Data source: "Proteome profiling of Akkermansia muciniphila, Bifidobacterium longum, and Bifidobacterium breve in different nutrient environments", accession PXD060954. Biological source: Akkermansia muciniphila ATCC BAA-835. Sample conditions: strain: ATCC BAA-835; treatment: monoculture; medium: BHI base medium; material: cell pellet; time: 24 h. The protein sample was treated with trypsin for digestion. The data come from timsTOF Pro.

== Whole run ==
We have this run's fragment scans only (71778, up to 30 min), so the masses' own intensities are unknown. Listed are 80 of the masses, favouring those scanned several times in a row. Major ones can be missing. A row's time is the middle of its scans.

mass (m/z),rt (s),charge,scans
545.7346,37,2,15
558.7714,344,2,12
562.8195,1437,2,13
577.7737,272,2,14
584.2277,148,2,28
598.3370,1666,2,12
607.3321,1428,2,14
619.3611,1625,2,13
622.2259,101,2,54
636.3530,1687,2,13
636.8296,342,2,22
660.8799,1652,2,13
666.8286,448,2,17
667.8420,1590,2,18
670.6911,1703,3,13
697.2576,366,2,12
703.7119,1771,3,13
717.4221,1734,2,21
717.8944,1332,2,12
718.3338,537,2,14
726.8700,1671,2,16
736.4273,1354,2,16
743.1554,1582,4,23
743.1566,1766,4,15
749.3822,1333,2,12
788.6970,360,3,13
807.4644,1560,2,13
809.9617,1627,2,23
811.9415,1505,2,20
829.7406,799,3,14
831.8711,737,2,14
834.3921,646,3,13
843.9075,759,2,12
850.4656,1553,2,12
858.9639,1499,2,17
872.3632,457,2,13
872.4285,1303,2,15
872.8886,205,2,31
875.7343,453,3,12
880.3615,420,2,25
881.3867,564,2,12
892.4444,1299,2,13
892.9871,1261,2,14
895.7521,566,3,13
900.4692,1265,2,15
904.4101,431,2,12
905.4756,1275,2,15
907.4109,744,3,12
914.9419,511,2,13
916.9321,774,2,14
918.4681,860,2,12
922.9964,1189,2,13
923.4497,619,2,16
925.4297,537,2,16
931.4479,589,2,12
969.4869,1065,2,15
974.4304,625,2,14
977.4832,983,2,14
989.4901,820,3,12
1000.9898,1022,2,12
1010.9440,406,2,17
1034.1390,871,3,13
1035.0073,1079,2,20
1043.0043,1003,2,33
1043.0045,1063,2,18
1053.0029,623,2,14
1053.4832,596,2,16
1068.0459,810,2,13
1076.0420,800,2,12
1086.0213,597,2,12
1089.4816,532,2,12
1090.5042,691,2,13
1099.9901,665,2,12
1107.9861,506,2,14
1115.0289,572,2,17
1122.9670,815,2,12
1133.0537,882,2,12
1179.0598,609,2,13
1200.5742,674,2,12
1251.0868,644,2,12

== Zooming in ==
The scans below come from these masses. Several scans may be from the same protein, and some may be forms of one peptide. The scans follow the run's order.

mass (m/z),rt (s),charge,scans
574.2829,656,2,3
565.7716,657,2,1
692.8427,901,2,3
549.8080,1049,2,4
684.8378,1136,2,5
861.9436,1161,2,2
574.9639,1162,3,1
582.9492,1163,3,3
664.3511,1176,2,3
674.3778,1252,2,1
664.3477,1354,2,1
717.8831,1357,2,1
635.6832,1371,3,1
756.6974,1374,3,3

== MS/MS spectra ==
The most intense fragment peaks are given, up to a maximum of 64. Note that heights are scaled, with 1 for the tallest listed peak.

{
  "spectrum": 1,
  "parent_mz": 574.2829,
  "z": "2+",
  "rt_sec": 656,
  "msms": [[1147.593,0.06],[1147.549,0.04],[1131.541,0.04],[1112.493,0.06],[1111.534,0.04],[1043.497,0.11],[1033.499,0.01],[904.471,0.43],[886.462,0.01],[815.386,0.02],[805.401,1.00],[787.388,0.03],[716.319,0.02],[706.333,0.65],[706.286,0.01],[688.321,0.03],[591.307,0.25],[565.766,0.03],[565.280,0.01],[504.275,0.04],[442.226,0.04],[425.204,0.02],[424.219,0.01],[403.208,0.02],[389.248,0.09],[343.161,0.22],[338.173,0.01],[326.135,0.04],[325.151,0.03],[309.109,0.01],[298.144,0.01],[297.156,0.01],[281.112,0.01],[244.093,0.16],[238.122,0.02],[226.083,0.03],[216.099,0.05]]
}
Sequences that fit:
- NEVVDSDTLR - confident
Fragment matches:
| m/z | ion |
|---|---|
| 216.099 | a2 |
| 226.083 | b2-H2O |
| 244.093 | b2 |
| 325.151 | b3-H2O |
| 326.135 | b3-NH3 |
| 343.161 | b3 |
| 389.248 | y3 |
| 403.208 | y7++ |
| 424.219 | b4-H2O |
| 425.204 | b4-NH3 |
| 442.226 | b4 |
| 504.275 | y4 |
| 565.280 | parent-H2O++ |
| 565.766 | parent-NH3++ |
| 591.307 | y5 |
| 688.321 | y6-H2O |
| 706.333 | y6 |
| 787.388 | y7-H2O |
| 805.401 | y7 |
| 886.462 | y8-H2O |
| 904.471 | y8 |
| 1033.499 | y9 |
| 1147.549 | parent |

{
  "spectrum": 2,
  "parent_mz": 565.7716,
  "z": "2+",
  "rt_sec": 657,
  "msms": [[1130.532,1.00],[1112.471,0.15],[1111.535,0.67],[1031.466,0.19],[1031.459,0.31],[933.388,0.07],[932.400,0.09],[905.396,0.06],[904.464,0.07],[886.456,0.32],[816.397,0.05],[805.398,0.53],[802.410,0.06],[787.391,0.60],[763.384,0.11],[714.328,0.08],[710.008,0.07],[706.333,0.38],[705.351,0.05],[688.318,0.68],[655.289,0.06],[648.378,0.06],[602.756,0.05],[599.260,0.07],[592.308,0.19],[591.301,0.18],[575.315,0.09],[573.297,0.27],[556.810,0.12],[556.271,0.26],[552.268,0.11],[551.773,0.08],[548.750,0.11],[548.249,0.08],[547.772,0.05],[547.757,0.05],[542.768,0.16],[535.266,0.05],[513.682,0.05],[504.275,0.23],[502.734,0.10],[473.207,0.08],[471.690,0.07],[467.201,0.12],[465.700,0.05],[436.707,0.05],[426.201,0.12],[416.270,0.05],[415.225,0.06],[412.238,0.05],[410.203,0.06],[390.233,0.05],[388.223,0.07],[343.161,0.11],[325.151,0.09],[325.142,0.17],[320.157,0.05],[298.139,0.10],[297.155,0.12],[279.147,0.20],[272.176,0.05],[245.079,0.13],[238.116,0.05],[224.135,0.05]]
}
Compared with scan 1, this peptide measures about 17.02 Da lighter. Recurring here: scan 1's y4, y5, y6, y7 and y8.
Sequences that fit:
- N[Ammonia-loss]EVVDSDTLR - leaning
Fragment matches:
| m/z | ion |
|---|---|
| 298.139 | a3 |
| 504.275 | y4 |
| 573.297 | y5-H2O |
| 591.301 | y5 |
| 688.318 | y6-H2O |
| 706.333 | y6 |
| 787.391 | y7-H2O |
| 805.398 | y7 |
| 886.456 | y8-H2O |
| 904.464 | y8 |

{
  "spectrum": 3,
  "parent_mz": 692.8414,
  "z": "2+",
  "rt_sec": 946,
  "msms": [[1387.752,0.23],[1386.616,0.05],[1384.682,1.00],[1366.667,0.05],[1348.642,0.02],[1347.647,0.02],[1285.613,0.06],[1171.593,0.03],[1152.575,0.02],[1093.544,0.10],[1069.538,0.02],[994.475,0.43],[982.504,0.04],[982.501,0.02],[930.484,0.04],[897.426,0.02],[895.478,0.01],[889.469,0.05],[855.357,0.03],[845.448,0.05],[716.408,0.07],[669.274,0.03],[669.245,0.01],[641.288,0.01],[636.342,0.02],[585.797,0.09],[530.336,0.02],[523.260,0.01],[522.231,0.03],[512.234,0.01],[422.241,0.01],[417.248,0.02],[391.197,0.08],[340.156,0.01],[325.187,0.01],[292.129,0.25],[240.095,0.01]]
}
Sequences that fit:
- YQVPGGM[Oxidation]LSNFR - fairly confident
Fragment matches:
| m/z | ion |
|---|---|
| 292.129 | b2 |
| 325.187 | int QVP |
| 391.197 | b3 |
| 523.260 | y4 |
| 636.342 | y5 |
| 897.426 | y8 |
| 994.475 | y9 |
| 1093.544 | y10 |

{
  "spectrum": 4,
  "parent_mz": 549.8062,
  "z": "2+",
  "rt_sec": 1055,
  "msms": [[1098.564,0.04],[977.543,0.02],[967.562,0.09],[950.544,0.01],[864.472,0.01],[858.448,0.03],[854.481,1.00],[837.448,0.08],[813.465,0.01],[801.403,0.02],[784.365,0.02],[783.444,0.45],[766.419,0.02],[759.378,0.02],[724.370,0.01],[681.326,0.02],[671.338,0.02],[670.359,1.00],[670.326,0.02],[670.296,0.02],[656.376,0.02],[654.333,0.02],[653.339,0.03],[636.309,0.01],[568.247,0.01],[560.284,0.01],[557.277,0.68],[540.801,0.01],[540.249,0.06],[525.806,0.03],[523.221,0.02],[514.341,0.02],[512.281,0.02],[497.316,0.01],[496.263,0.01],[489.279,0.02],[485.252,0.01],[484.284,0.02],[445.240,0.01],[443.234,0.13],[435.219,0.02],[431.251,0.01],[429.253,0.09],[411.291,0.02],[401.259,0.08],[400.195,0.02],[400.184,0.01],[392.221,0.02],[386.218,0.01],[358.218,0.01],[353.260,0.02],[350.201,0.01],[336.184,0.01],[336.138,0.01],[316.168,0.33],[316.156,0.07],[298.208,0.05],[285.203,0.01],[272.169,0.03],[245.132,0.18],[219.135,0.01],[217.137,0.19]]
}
Sequences that fit:
- MLALLNGNPR - confident
Fragment matches:
| m/z | ion |
|---|---|
| 217.137 | a2 |
| 245.132 | b2 |
| 272.169 | y2 |
| 316.168 | b3 |
| 386.218 | y3 |
| 392.221 | y7++ |
| 401.259 | a4 |
| 429.253 | b4 |
| 443.234 | y4 |
| 484.284 | y9++ |
| 540.249 | y5-NH3 |
| 540.801 | parent-H2O++ |
| 557.277 | y5 |
| 653.339 | y6-NH3 |
| 656.376 | b6 |
| 670.359 | y6 |
| 766.419 | y7-NH3 |
| 783.444 | y7 |
| 837.448 | y8-NH3 |
| 854.481 | y8 |
| 950.544 | y9-NH3 |
| 967.562 | y9 |

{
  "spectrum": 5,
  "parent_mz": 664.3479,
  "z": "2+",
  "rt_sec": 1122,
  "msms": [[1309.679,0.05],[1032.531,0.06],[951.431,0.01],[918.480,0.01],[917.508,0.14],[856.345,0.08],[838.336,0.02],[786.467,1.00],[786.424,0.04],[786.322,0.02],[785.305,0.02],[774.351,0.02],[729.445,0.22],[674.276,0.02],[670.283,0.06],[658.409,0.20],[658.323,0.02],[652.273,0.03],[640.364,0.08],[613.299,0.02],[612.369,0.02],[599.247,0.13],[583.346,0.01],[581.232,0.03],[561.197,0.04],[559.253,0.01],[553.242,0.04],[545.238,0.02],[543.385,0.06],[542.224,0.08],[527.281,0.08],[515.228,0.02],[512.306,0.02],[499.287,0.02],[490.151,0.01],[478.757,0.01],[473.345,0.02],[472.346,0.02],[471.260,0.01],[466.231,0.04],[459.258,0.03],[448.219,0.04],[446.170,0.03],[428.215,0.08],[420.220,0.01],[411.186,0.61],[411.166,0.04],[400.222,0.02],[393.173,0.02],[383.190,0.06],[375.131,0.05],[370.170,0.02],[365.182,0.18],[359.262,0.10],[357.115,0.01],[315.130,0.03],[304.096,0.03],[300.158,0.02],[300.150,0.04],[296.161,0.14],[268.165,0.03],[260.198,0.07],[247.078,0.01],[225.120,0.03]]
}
Sequences that fit:
- [Glu->pyro-Glu]-ELADMGADAIVIK - leaning
Fragment matches:
| m/z | ion |
|---|---|
| 225.120 | b2 |
| 260.198 | y2 |
| 268.165 | a3 |
| 296.161 | b3 |
| 304.096 | int DMG |
| 315.130 | int GADA |
| 359.262 | y3 |
| 375.131 | int ADMG |
| 383.190 | a4 |
| 393.173 | b4-H2O |
| 411.186 | b4 |
| 459.258 | y9++ |
| 472.346 | y4 |
| 542.224 | b5 |
| 543.385 | y5 |
| 581.232 | b6-H2O |
| 599.247 | b6 |
| 652.273 | b7-H2O |
| 658.409 | y6 |
| 670.283 | b7 |
| 729.445 | y7 |
| 785.305 | b8 |
| 786.467 | y8 |
| 838.336 | b9-H2O |
| 856.345 | b9 |
| 917.508 | y9 |
| 951.431 | b10-H2O |
| 1032.531 | y10 |

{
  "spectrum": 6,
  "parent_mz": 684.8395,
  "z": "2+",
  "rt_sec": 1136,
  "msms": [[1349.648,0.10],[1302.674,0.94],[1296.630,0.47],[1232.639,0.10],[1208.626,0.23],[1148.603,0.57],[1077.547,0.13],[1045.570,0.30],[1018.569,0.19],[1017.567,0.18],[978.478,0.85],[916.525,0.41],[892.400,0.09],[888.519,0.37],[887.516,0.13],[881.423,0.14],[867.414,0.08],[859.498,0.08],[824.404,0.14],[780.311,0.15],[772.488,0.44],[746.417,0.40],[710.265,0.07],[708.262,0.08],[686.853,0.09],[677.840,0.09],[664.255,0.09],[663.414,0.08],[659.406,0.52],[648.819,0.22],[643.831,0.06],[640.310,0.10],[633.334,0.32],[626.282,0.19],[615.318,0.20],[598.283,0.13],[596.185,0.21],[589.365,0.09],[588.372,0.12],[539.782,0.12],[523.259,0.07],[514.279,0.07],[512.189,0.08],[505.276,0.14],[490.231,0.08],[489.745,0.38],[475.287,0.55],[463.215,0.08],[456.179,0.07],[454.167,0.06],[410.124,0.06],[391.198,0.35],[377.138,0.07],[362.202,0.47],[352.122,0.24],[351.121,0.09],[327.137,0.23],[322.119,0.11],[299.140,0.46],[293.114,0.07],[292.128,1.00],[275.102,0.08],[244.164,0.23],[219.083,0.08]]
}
Relative to scan 3, the neutral mass is about 16.00 Da lighter. Shared peaks include scan 3's b2, b3 and y4. Shifted by that mass: that scan's y8 to 881.423, y9 to 978.478, y10 to 1077.547.
Sequences that fit:
- YQVPGGMLSNFR - fairly confident
Fragment matches:
| m/z | ion |
|---|---|
| 275.102 | b2-NH3 |
| 292.128 | b2 |
| 391.198 | b3 |
| 489.745 | y9++ |
| 523.259 | y4 |
| 824.404 | y7 |
| 881.423 | y8 |
| 978.478 | y9 |
| 1077.547 | y10 |
Probably mixed in: AMM[Oxidation]EDIAILTGGK (2+), giving y4 362.202, y5 475.287, y6 588.372, y7 659.406, y8 772.488, y9 887.516

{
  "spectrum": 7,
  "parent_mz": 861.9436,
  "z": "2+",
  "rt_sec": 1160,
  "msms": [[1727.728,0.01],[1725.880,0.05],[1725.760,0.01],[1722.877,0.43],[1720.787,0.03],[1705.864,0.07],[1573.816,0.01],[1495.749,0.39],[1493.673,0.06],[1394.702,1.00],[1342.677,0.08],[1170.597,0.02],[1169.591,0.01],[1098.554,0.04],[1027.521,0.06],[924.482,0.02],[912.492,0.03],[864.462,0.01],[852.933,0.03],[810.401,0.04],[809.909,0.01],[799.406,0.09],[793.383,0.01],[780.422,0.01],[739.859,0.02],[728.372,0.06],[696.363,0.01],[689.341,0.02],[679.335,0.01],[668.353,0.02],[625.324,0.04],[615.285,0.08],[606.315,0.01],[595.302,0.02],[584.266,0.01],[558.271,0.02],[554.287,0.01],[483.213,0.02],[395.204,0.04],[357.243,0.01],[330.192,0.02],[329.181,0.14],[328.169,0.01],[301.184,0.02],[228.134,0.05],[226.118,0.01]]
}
Sequences that fit:
- NITPQAADIALGYYGR - confident
Fragment matches:
| m/z | ion |
|---|---|
| 226.118 | int PQ |
| 228.134 | b2 |
| 301.184 | a3 |
| 329.181 | b3 |
| 395.204 | y3 |
| 554.287 | b5 |
| 558.271 | y4 |
| 615.285 | y5 |
| 625.324 | b6 |
| 679.335 | b7-NH3 |
| 689.341 | y13-NH3++ |
| 696.363 | b7 |
| 728.372 | y6 |
| 739.859 | y14-NH3++ |
| 793.383 | b8-H2O |
| 799.406 | y7 |
| 852.933 | parent-H2O++ |
| 912.492 | y8 |
| 924.482 | b9 |
| 1027.521 | y9 |
| 1098.554 | y10 |
| 1169.591 | y11 |
| 1394.702 | y13 |
| 1495.749 | y14 |
| 1722.877 | parent |

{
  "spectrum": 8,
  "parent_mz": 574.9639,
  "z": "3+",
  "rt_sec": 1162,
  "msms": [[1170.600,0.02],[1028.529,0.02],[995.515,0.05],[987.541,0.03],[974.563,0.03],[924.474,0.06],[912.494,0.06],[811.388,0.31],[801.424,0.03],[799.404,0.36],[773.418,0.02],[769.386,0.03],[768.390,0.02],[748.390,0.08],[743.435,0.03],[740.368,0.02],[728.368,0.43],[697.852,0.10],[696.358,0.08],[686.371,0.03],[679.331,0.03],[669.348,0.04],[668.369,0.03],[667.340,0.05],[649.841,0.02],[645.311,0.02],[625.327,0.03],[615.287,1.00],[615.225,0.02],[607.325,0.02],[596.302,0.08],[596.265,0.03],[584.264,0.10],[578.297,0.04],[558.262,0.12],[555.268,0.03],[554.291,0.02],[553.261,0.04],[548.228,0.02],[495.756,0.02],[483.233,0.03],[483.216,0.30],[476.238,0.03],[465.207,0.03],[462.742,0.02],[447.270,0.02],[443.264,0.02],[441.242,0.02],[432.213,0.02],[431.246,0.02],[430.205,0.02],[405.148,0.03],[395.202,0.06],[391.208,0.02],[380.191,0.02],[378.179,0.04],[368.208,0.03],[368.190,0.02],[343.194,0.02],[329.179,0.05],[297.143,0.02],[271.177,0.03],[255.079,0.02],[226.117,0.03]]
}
Same neutral mass as scan 7, in a different charge state and at about the same time. Recurring here: scan 7's b7, b9, y3, y4, y5, y6, y7 and y8.
Sequences that fit:
- NITPQAADIALGYYGR - confident
Fragment matches:
| m/z | ion |
|---|---|
| 226.117 | int PQ |
| 329.179 | b3 |
| 368.190 | int PQAA |
| 378.179 | y3-NH3 |
| 395.202 | y3 |
| 483.216 | int PQAAD |
| 554.291 | b5 |
| 558.262 | y4 |
| 596.302 | int PQAADI |
| 607.325 | b6-H2O |
| 615.287 | y5 |
| 625.327 | b6 |
| 668.369 | a7 |
| 679.331 | b7-NH3 |
| 696.358 | b7 |
| 697.852 | y13++ |
| 728.368 | y6 |
| 748.390 | y14++ |
| 799.404 | y7 |
| 811.388 | b8 |
| 912.494 | y8 |
| 924.474 | b9 |
| 995.515 | b10 |

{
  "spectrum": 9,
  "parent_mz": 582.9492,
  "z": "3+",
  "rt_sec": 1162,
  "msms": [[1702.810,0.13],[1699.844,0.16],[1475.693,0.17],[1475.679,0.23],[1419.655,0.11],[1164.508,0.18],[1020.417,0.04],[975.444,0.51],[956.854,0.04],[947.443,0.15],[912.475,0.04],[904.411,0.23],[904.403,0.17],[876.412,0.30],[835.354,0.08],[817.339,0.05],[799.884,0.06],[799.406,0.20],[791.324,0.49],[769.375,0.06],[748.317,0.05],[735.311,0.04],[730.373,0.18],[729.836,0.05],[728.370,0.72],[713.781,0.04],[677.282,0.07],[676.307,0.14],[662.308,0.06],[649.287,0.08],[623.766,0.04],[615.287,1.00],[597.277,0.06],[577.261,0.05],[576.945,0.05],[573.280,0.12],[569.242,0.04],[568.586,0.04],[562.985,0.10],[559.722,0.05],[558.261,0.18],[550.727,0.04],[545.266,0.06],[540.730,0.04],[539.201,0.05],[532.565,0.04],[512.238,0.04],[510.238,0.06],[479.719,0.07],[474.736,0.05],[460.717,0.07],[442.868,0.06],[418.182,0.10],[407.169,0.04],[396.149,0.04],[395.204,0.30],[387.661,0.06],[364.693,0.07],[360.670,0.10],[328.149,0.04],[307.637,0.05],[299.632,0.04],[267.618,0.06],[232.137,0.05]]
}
Compared with scan 7, the neutral mass is about 23.95 Da heavier. The peaks in common include that scan's y3, y4, y5, y6 and y7.
Sequences that fit:
- NITPQAADIALGYYGR and an aluminium ion in place of three protons (+23.958 Da), position not fixed by the fragments - fairly confident
Fragment matches:
| m/z | ion |
|---|---|
| 232.137 | y2 |
| 299.632 | y5-NH3++ |
| 364.693 | y6++ |
| 395.204 | y3 |
| 558.261 | y4 |
| 576.945 | parent-H2O+++ |
| 597.277 | y11++ |
| 615.287 | y5 |
| 728.370 | y6 |
| 799.406 | y7 |
| 817.339 | b8-H2O |
| 835.354 | b8 |

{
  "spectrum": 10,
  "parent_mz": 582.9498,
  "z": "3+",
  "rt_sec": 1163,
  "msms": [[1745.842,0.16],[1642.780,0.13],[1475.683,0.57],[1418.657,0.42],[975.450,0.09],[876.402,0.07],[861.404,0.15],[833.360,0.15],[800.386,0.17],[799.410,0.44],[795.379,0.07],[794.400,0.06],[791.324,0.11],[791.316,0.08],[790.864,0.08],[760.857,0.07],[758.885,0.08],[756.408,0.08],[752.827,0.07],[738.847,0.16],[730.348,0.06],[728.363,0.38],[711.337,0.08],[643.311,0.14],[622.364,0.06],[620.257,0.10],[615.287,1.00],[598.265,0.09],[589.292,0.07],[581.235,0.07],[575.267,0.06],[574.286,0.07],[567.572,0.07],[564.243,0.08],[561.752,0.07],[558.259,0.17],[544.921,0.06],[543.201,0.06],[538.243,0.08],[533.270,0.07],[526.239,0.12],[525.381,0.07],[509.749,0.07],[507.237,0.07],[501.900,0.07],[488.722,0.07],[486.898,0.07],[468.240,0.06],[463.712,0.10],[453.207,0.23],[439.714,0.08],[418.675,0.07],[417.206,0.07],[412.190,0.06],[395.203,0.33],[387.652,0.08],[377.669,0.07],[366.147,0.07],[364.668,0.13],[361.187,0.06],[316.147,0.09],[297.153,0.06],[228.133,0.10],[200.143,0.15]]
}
The same precursor as scan 9 and at about the same time. Recurring here: that scan's y3, y4, y5, y6 and y7.
Sequences that fit:
- NITPQAADIALGYYGR + an aluminium ion in place of three protons (+23.958 Da) (site open) - fairly confident
Fragment matches:
| m/z | ion |
|---|---|
| 200.143 | a2 |
| 228.133 | b2 |
| 297.153 | int PQA |
| 395.203 | y3 |
| 507.237 | y14+++ |
| 526.239 | y9++ |
| 558.259 | y4 |
| 561.752 | y10++ |
| 598.265 | y5-NH3 |
| 615.287 | y5 |
| 620.257 | int PQAAD[Cation:Al]I |
| 711.337 | y6-NH3 |
| 728.363 | y6 |
| 799.410 | y7 |
| 1418.657 | y13 |

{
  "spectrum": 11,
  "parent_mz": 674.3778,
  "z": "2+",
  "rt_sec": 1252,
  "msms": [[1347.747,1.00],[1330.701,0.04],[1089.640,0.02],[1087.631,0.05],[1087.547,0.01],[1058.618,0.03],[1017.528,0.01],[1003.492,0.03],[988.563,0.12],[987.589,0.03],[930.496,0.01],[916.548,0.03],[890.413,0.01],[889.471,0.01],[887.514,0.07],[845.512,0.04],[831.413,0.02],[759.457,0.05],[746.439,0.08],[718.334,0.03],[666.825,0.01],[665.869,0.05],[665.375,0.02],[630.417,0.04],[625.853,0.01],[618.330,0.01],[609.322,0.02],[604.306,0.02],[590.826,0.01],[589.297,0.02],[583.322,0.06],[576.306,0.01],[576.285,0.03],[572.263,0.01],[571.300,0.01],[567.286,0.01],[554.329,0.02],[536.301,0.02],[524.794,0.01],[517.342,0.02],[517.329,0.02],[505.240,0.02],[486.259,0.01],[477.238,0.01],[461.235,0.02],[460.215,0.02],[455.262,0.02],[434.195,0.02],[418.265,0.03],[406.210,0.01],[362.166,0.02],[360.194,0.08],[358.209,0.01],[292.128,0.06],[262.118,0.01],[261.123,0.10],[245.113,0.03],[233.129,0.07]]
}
Sequences that fit:
- PYVTQELVSALK - confident
Fragment matches:
| m/z | ion |
|---|---|
| 233.129 | a2 |
| 261.123 | b2 |
| 360.194 | b3 |
| 418.265 | y4 |
| 461.235 | b4 |
| 517.329 | y5 |
| 572.263 | b5-NH3 |
| 589.297 | b5 |
| 625.853 | y11++ |
| 630.417 | y6 |
| 665.375 | parent-H2O++ |
| 665.869 | parent-NH3++ |
| 718.334 | b6 |
| 759.457 | y7 |
| 831.413 | b7 |
| 887.514 | y8 |
| 930.496 | b8 |
| 988.563 | y9 |
| 1017.528 | b9 |
| 1087.631 | y10 |
| 1347.747 | parent |

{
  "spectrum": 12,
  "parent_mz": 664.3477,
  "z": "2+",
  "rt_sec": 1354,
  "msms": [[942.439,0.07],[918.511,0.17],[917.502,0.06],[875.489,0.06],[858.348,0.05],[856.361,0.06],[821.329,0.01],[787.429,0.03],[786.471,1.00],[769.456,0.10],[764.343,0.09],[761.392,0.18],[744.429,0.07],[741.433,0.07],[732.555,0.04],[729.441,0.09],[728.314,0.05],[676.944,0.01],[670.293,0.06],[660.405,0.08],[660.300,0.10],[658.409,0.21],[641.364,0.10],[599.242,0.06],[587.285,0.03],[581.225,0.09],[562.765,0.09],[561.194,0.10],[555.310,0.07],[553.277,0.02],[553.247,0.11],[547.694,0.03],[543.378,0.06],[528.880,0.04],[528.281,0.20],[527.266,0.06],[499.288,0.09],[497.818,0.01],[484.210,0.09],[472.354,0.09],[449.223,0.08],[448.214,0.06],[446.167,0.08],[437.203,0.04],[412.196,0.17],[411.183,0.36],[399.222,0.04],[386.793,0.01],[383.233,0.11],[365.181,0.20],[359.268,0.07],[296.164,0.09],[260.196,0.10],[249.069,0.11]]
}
Sequences that fit:
- [Glu->pyro-Glu]-ELADMGADAIVIK - leaning
Fragment matches:
| m/z | ion |
|---|---|
| 260.196 | y2 |
| 296.164 | b3 |
| 359.268 | y3 |
| 399.222 | int DAIV |
| 411.183 | b4 |
| 472.354 | y4 |
| 543.378 | y5 |
| 599.242 | b6 |
| 658.409 | y6 |
| 670.293 | b7 |
| 729.441 | y7 |
| 769.456 | y8-NH3 |
| 786.471 | y8 |
| 856.361 | b9 |
| 917.502 | y9 |

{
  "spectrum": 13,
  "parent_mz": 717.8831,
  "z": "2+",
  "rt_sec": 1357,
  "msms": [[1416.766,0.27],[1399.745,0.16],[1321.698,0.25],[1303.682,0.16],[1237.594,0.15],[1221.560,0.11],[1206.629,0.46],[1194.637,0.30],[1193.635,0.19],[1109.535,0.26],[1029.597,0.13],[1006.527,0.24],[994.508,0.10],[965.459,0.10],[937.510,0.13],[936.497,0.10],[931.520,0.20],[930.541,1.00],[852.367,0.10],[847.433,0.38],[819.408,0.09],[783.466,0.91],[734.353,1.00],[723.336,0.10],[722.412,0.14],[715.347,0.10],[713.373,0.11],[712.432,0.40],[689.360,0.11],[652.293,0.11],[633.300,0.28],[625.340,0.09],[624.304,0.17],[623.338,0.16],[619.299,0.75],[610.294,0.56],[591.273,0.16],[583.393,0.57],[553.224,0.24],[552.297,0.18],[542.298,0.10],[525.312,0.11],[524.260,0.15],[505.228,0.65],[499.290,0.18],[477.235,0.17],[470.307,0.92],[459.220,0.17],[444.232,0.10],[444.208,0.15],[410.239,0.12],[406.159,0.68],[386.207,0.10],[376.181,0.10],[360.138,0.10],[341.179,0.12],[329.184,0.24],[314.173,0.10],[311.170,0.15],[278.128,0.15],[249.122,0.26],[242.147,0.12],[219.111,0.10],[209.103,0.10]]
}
Sequences that fit:
- FEEVFAEIPVVR - confident
Fragment matches:
| m/z | ion |
|---|---|
| 249.122 | a2 |
| 314.173 | int AEI |
| 406.159 | b3 |
| 470.307 | y4 |
| 477.235 | a4 |
| 505.228 | b4 |
| 583.393 | y5 |
| 624.304 | a5 |
| 652.293 | b5 |
| 712.432 | y6 |
| 723.336 | b6 |
| 783.466 | y7 |
| 852.367 | b7 |
| 930.541 | y8 |
| 965.459 | b8 |
| 1029.597 | y9 |
Probably mixed in: LQSVADVVAYIEK (2+), giving b2 242.147, b3 329.184, y4 552.297, y5 623.338, y8 936.497, y11 1193.635, y12 1321.698

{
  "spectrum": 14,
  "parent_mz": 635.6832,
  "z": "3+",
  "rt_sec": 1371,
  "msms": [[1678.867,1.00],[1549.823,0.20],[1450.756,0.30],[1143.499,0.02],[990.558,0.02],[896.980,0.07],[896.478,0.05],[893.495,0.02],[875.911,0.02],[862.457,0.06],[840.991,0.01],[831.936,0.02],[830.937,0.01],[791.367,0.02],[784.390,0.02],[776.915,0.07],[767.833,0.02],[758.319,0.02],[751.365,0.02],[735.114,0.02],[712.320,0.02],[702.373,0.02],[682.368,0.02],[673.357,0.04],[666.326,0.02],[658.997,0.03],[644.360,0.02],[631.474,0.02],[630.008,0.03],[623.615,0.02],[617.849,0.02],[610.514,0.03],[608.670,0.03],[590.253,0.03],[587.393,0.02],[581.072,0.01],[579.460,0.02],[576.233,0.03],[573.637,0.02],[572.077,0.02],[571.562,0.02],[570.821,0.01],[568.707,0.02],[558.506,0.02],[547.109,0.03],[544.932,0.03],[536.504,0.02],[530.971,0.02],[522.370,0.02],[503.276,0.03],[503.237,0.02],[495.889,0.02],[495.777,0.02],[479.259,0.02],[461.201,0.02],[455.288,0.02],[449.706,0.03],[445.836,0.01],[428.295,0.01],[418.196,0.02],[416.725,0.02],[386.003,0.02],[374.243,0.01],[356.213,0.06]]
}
Sequences that fit:
- LIEVSEMLKPVYEGLGK - confident
Fragment matches:
| m/z | ion |
|---|---|
| 356.213 | b3 |
| 374.243 | y4 |
| 455.288 | b4 |
| 461.201 | int SEML |
| 495.777 | y9++ |
| 503.276 | y5 |
| 570.821 | b10++ |
| 617.849 | y11++ |
| 630.008 | parent-NH3+++ |
| 673.357 | y12-H2O++ |
| 682.368 | y12++ |
| 784.390 | b7-H2O |
| 830.937 | y15-H2O++ |
| 862.457 | y8 |
| 896.478 | y16++ |
| 896.980 | y16++ 13C |
| 990.558 | y9 |
| 1450.756 | y13 |
| 1549.823 | y14 |
| 1678.867 | y15 |

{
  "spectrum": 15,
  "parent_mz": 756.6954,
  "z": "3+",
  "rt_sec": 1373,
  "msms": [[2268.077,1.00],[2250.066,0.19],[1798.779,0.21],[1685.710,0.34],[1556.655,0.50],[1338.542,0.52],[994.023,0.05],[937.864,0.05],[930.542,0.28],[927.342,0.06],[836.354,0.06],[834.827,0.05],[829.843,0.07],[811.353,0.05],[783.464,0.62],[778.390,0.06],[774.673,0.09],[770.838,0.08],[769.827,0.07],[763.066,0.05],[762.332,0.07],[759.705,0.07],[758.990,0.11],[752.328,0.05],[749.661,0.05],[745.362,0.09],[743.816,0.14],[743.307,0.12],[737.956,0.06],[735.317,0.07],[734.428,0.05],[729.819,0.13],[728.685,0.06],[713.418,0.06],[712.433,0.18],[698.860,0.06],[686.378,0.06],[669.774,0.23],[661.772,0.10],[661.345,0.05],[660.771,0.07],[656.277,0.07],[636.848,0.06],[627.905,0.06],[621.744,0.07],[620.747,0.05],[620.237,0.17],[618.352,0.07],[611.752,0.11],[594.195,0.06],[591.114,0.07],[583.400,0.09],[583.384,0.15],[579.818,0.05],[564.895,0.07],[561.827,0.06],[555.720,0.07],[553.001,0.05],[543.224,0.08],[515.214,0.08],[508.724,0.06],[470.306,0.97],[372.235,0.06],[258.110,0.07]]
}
Compared with scan 13, the neutral mass is about 833.31 Da heavier. The peaks in common include scan 13's y4, y5, y6, y7 and y8. Shifted by that mass: that scan's b4 to 1338.542 (b11 here), b6 to 1556.655 (b13 here), b7 to 1685.710 (b14 here), b8 to 1798.779 (b15 here).
Sequences that fit:
- EQGM[Oxidation]EDKFEEVFAEIPVVR - fairly confident
Fragment matches:
| m/z | ion |
|---|---|
| 258.110 | b2 |
| 470.306 | y4 |
| 555.720 | b9++ |
| 579.818 | y10++ |
| 583.400 | y5 |
| 620.237 | b10++ |
| 660.771 | b11-H2O++ |
| 669.774 | b11++ |
| 712.433 | y6 |
| 743.307 | b12++ |
| 769.827 | b13-H2O++ |
| 783.464 | y7 |
| 834.827 | b14-NH3++ |
| 930.542 | y8 |
| 1338.542 | b11 |
| 1556.655 | b13 |
| 1685.710 | b14 |
| 1798.779 | b15 |
| 2268.077 | parent |

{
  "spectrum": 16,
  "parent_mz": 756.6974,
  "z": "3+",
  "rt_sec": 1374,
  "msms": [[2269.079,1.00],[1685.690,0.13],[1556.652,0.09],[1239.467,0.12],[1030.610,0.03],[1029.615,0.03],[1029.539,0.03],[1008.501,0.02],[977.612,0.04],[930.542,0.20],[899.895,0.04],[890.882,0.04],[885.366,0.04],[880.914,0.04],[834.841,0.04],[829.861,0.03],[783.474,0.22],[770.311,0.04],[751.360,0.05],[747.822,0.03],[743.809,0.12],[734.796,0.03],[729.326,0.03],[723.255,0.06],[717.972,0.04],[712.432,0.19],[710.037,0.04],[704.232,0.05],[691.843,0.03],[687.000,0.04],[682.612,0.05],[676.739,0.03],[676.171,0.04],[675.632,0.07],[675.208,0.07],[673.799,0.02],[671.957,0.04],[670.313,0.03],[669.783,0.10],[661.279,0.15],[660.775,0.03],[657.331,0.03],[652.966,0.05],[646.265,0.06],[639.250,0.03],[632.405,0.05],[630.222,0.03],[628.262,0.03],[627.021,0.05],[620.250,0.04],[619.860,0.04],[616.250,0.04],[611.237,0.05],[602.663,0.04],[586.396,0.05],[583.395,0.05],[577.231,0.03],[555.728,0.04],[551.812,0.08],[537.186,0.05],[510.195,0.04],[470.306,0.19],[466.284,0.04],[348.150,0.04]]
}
Same precursor as scan 15 and at about the same time. Shared peaks include that scan's b11++, b13, b14, y4, y5, y6, y7 and y8.
Sequences that fit:
- EQGM[Oxidation]EDKFEEVFAEIPVVR - fairly confident
Fragment matches:
| m/z | ion |
|---|---|
| 470.306 | y4 |
| 555.728 | b9++ |
| 583.395 | y5 |
| 611.237 | b10-H2O++ |
| 620.250 | b10++ |
| 660.775 | b11-H2O++ |
| 661.279 | b11-NH3++ |
| 669.783 | b11++ |
| 712.432 | y6 |
| 734.796 | b12-NH3++ |
| 770.311 | b13-NH3++ |
| 783.474 | y7 |
| 834.841 | b14-NH3++ |
| 890.882 | b15-H2O++ |
| 899.895 | b15++ |
| 930.542 | y8 |
| 1029.615 | y9 |
| 1030.610 | y9 13C |
| 1239.467 | b10 |
| 1556.652 | b13 |
| 1685.690 | b14 |

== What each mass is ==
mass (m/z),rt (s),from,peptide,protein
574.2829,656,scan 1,NEVVDSDTLR,Methylmalonyl-CoA carboxytransferase (B2UP73)
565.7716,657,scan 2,N[Ammonia-loss]EVVDSDTLR (uncertain),"Methylmalonyl-CoA carboxytransferase (B2UP73), if the peptide is right"
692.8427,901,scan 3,YQVPGGM[Oxidation]LSNFR,Methylmalonyl-CoA carboxytransferase (B2UP73)
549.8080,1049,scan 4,MLALLNGNPR,Methylmalonyl-CoA carboxytransferase (B2UP73)
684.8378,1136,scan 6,YQVPGGMLSNFR,Methylmalonyl-CoA carboxytransferase (B2UP73)
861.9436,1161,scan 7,NITPQAADIALGYYGR,Methylmalonyl-CoA carboxytransferase (B2UP73)
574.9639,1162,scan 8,NITPQAADIALGYYGR,Methylmalonyl-CoA carboxytransferase (B2UP73)
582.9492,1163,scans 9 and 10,"NITPQAADIALGYYGR plus an aluminium ion in place of three protons (+23.958 Da), site not determined",Methylmalonyl-CoA carboxytransferase (B2UP73)
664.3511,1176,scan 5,[Glu->pyro-Glu]-ELADMGADAIVIK (uncertain),"Methylmalonyl-CoA carboxytransferase (B2UP73), if the peptide is right"
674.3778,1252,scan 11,PYVTQELVSALK,Methylmalonyl-CoA carboxytransferase (B2UP73)
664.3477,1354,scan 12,[Glu->pyro-Glu]-ELADMGADAIVIK (uncertain),"Methylmalonyl-CoA carboxytransferase (B2UP73), if the peptide is right"
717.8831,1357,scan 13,FEEVFAEIPVVR,Methylmalonyl-CoA carboxytransferase (B2UP73)
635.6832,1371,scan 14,LIEVSEMLKPVYEGLGK,Methylmalonyl-CoA carboxytransferase (B2UP73)
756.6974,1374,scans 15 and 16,EQGM[Oxidation]EDKFEEVFAEIPVVR,Methylmalonyl-CoA carboxytransferase (B2UP73)

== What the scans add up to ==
- Scans 1, 3, 4, 6, 7, 8, 9, 10, 11, 13, 14, 15 and 16: 8 peptides of Methylmalonyl-CoA carboxytransferase (Amuc_2034, B2UP73). These scans cover residues 182-193, 245-254, 263-279, 285-306, 311-329 and 360-375 of its 507 residues. Scans 2, 5 and 12 may belong here too.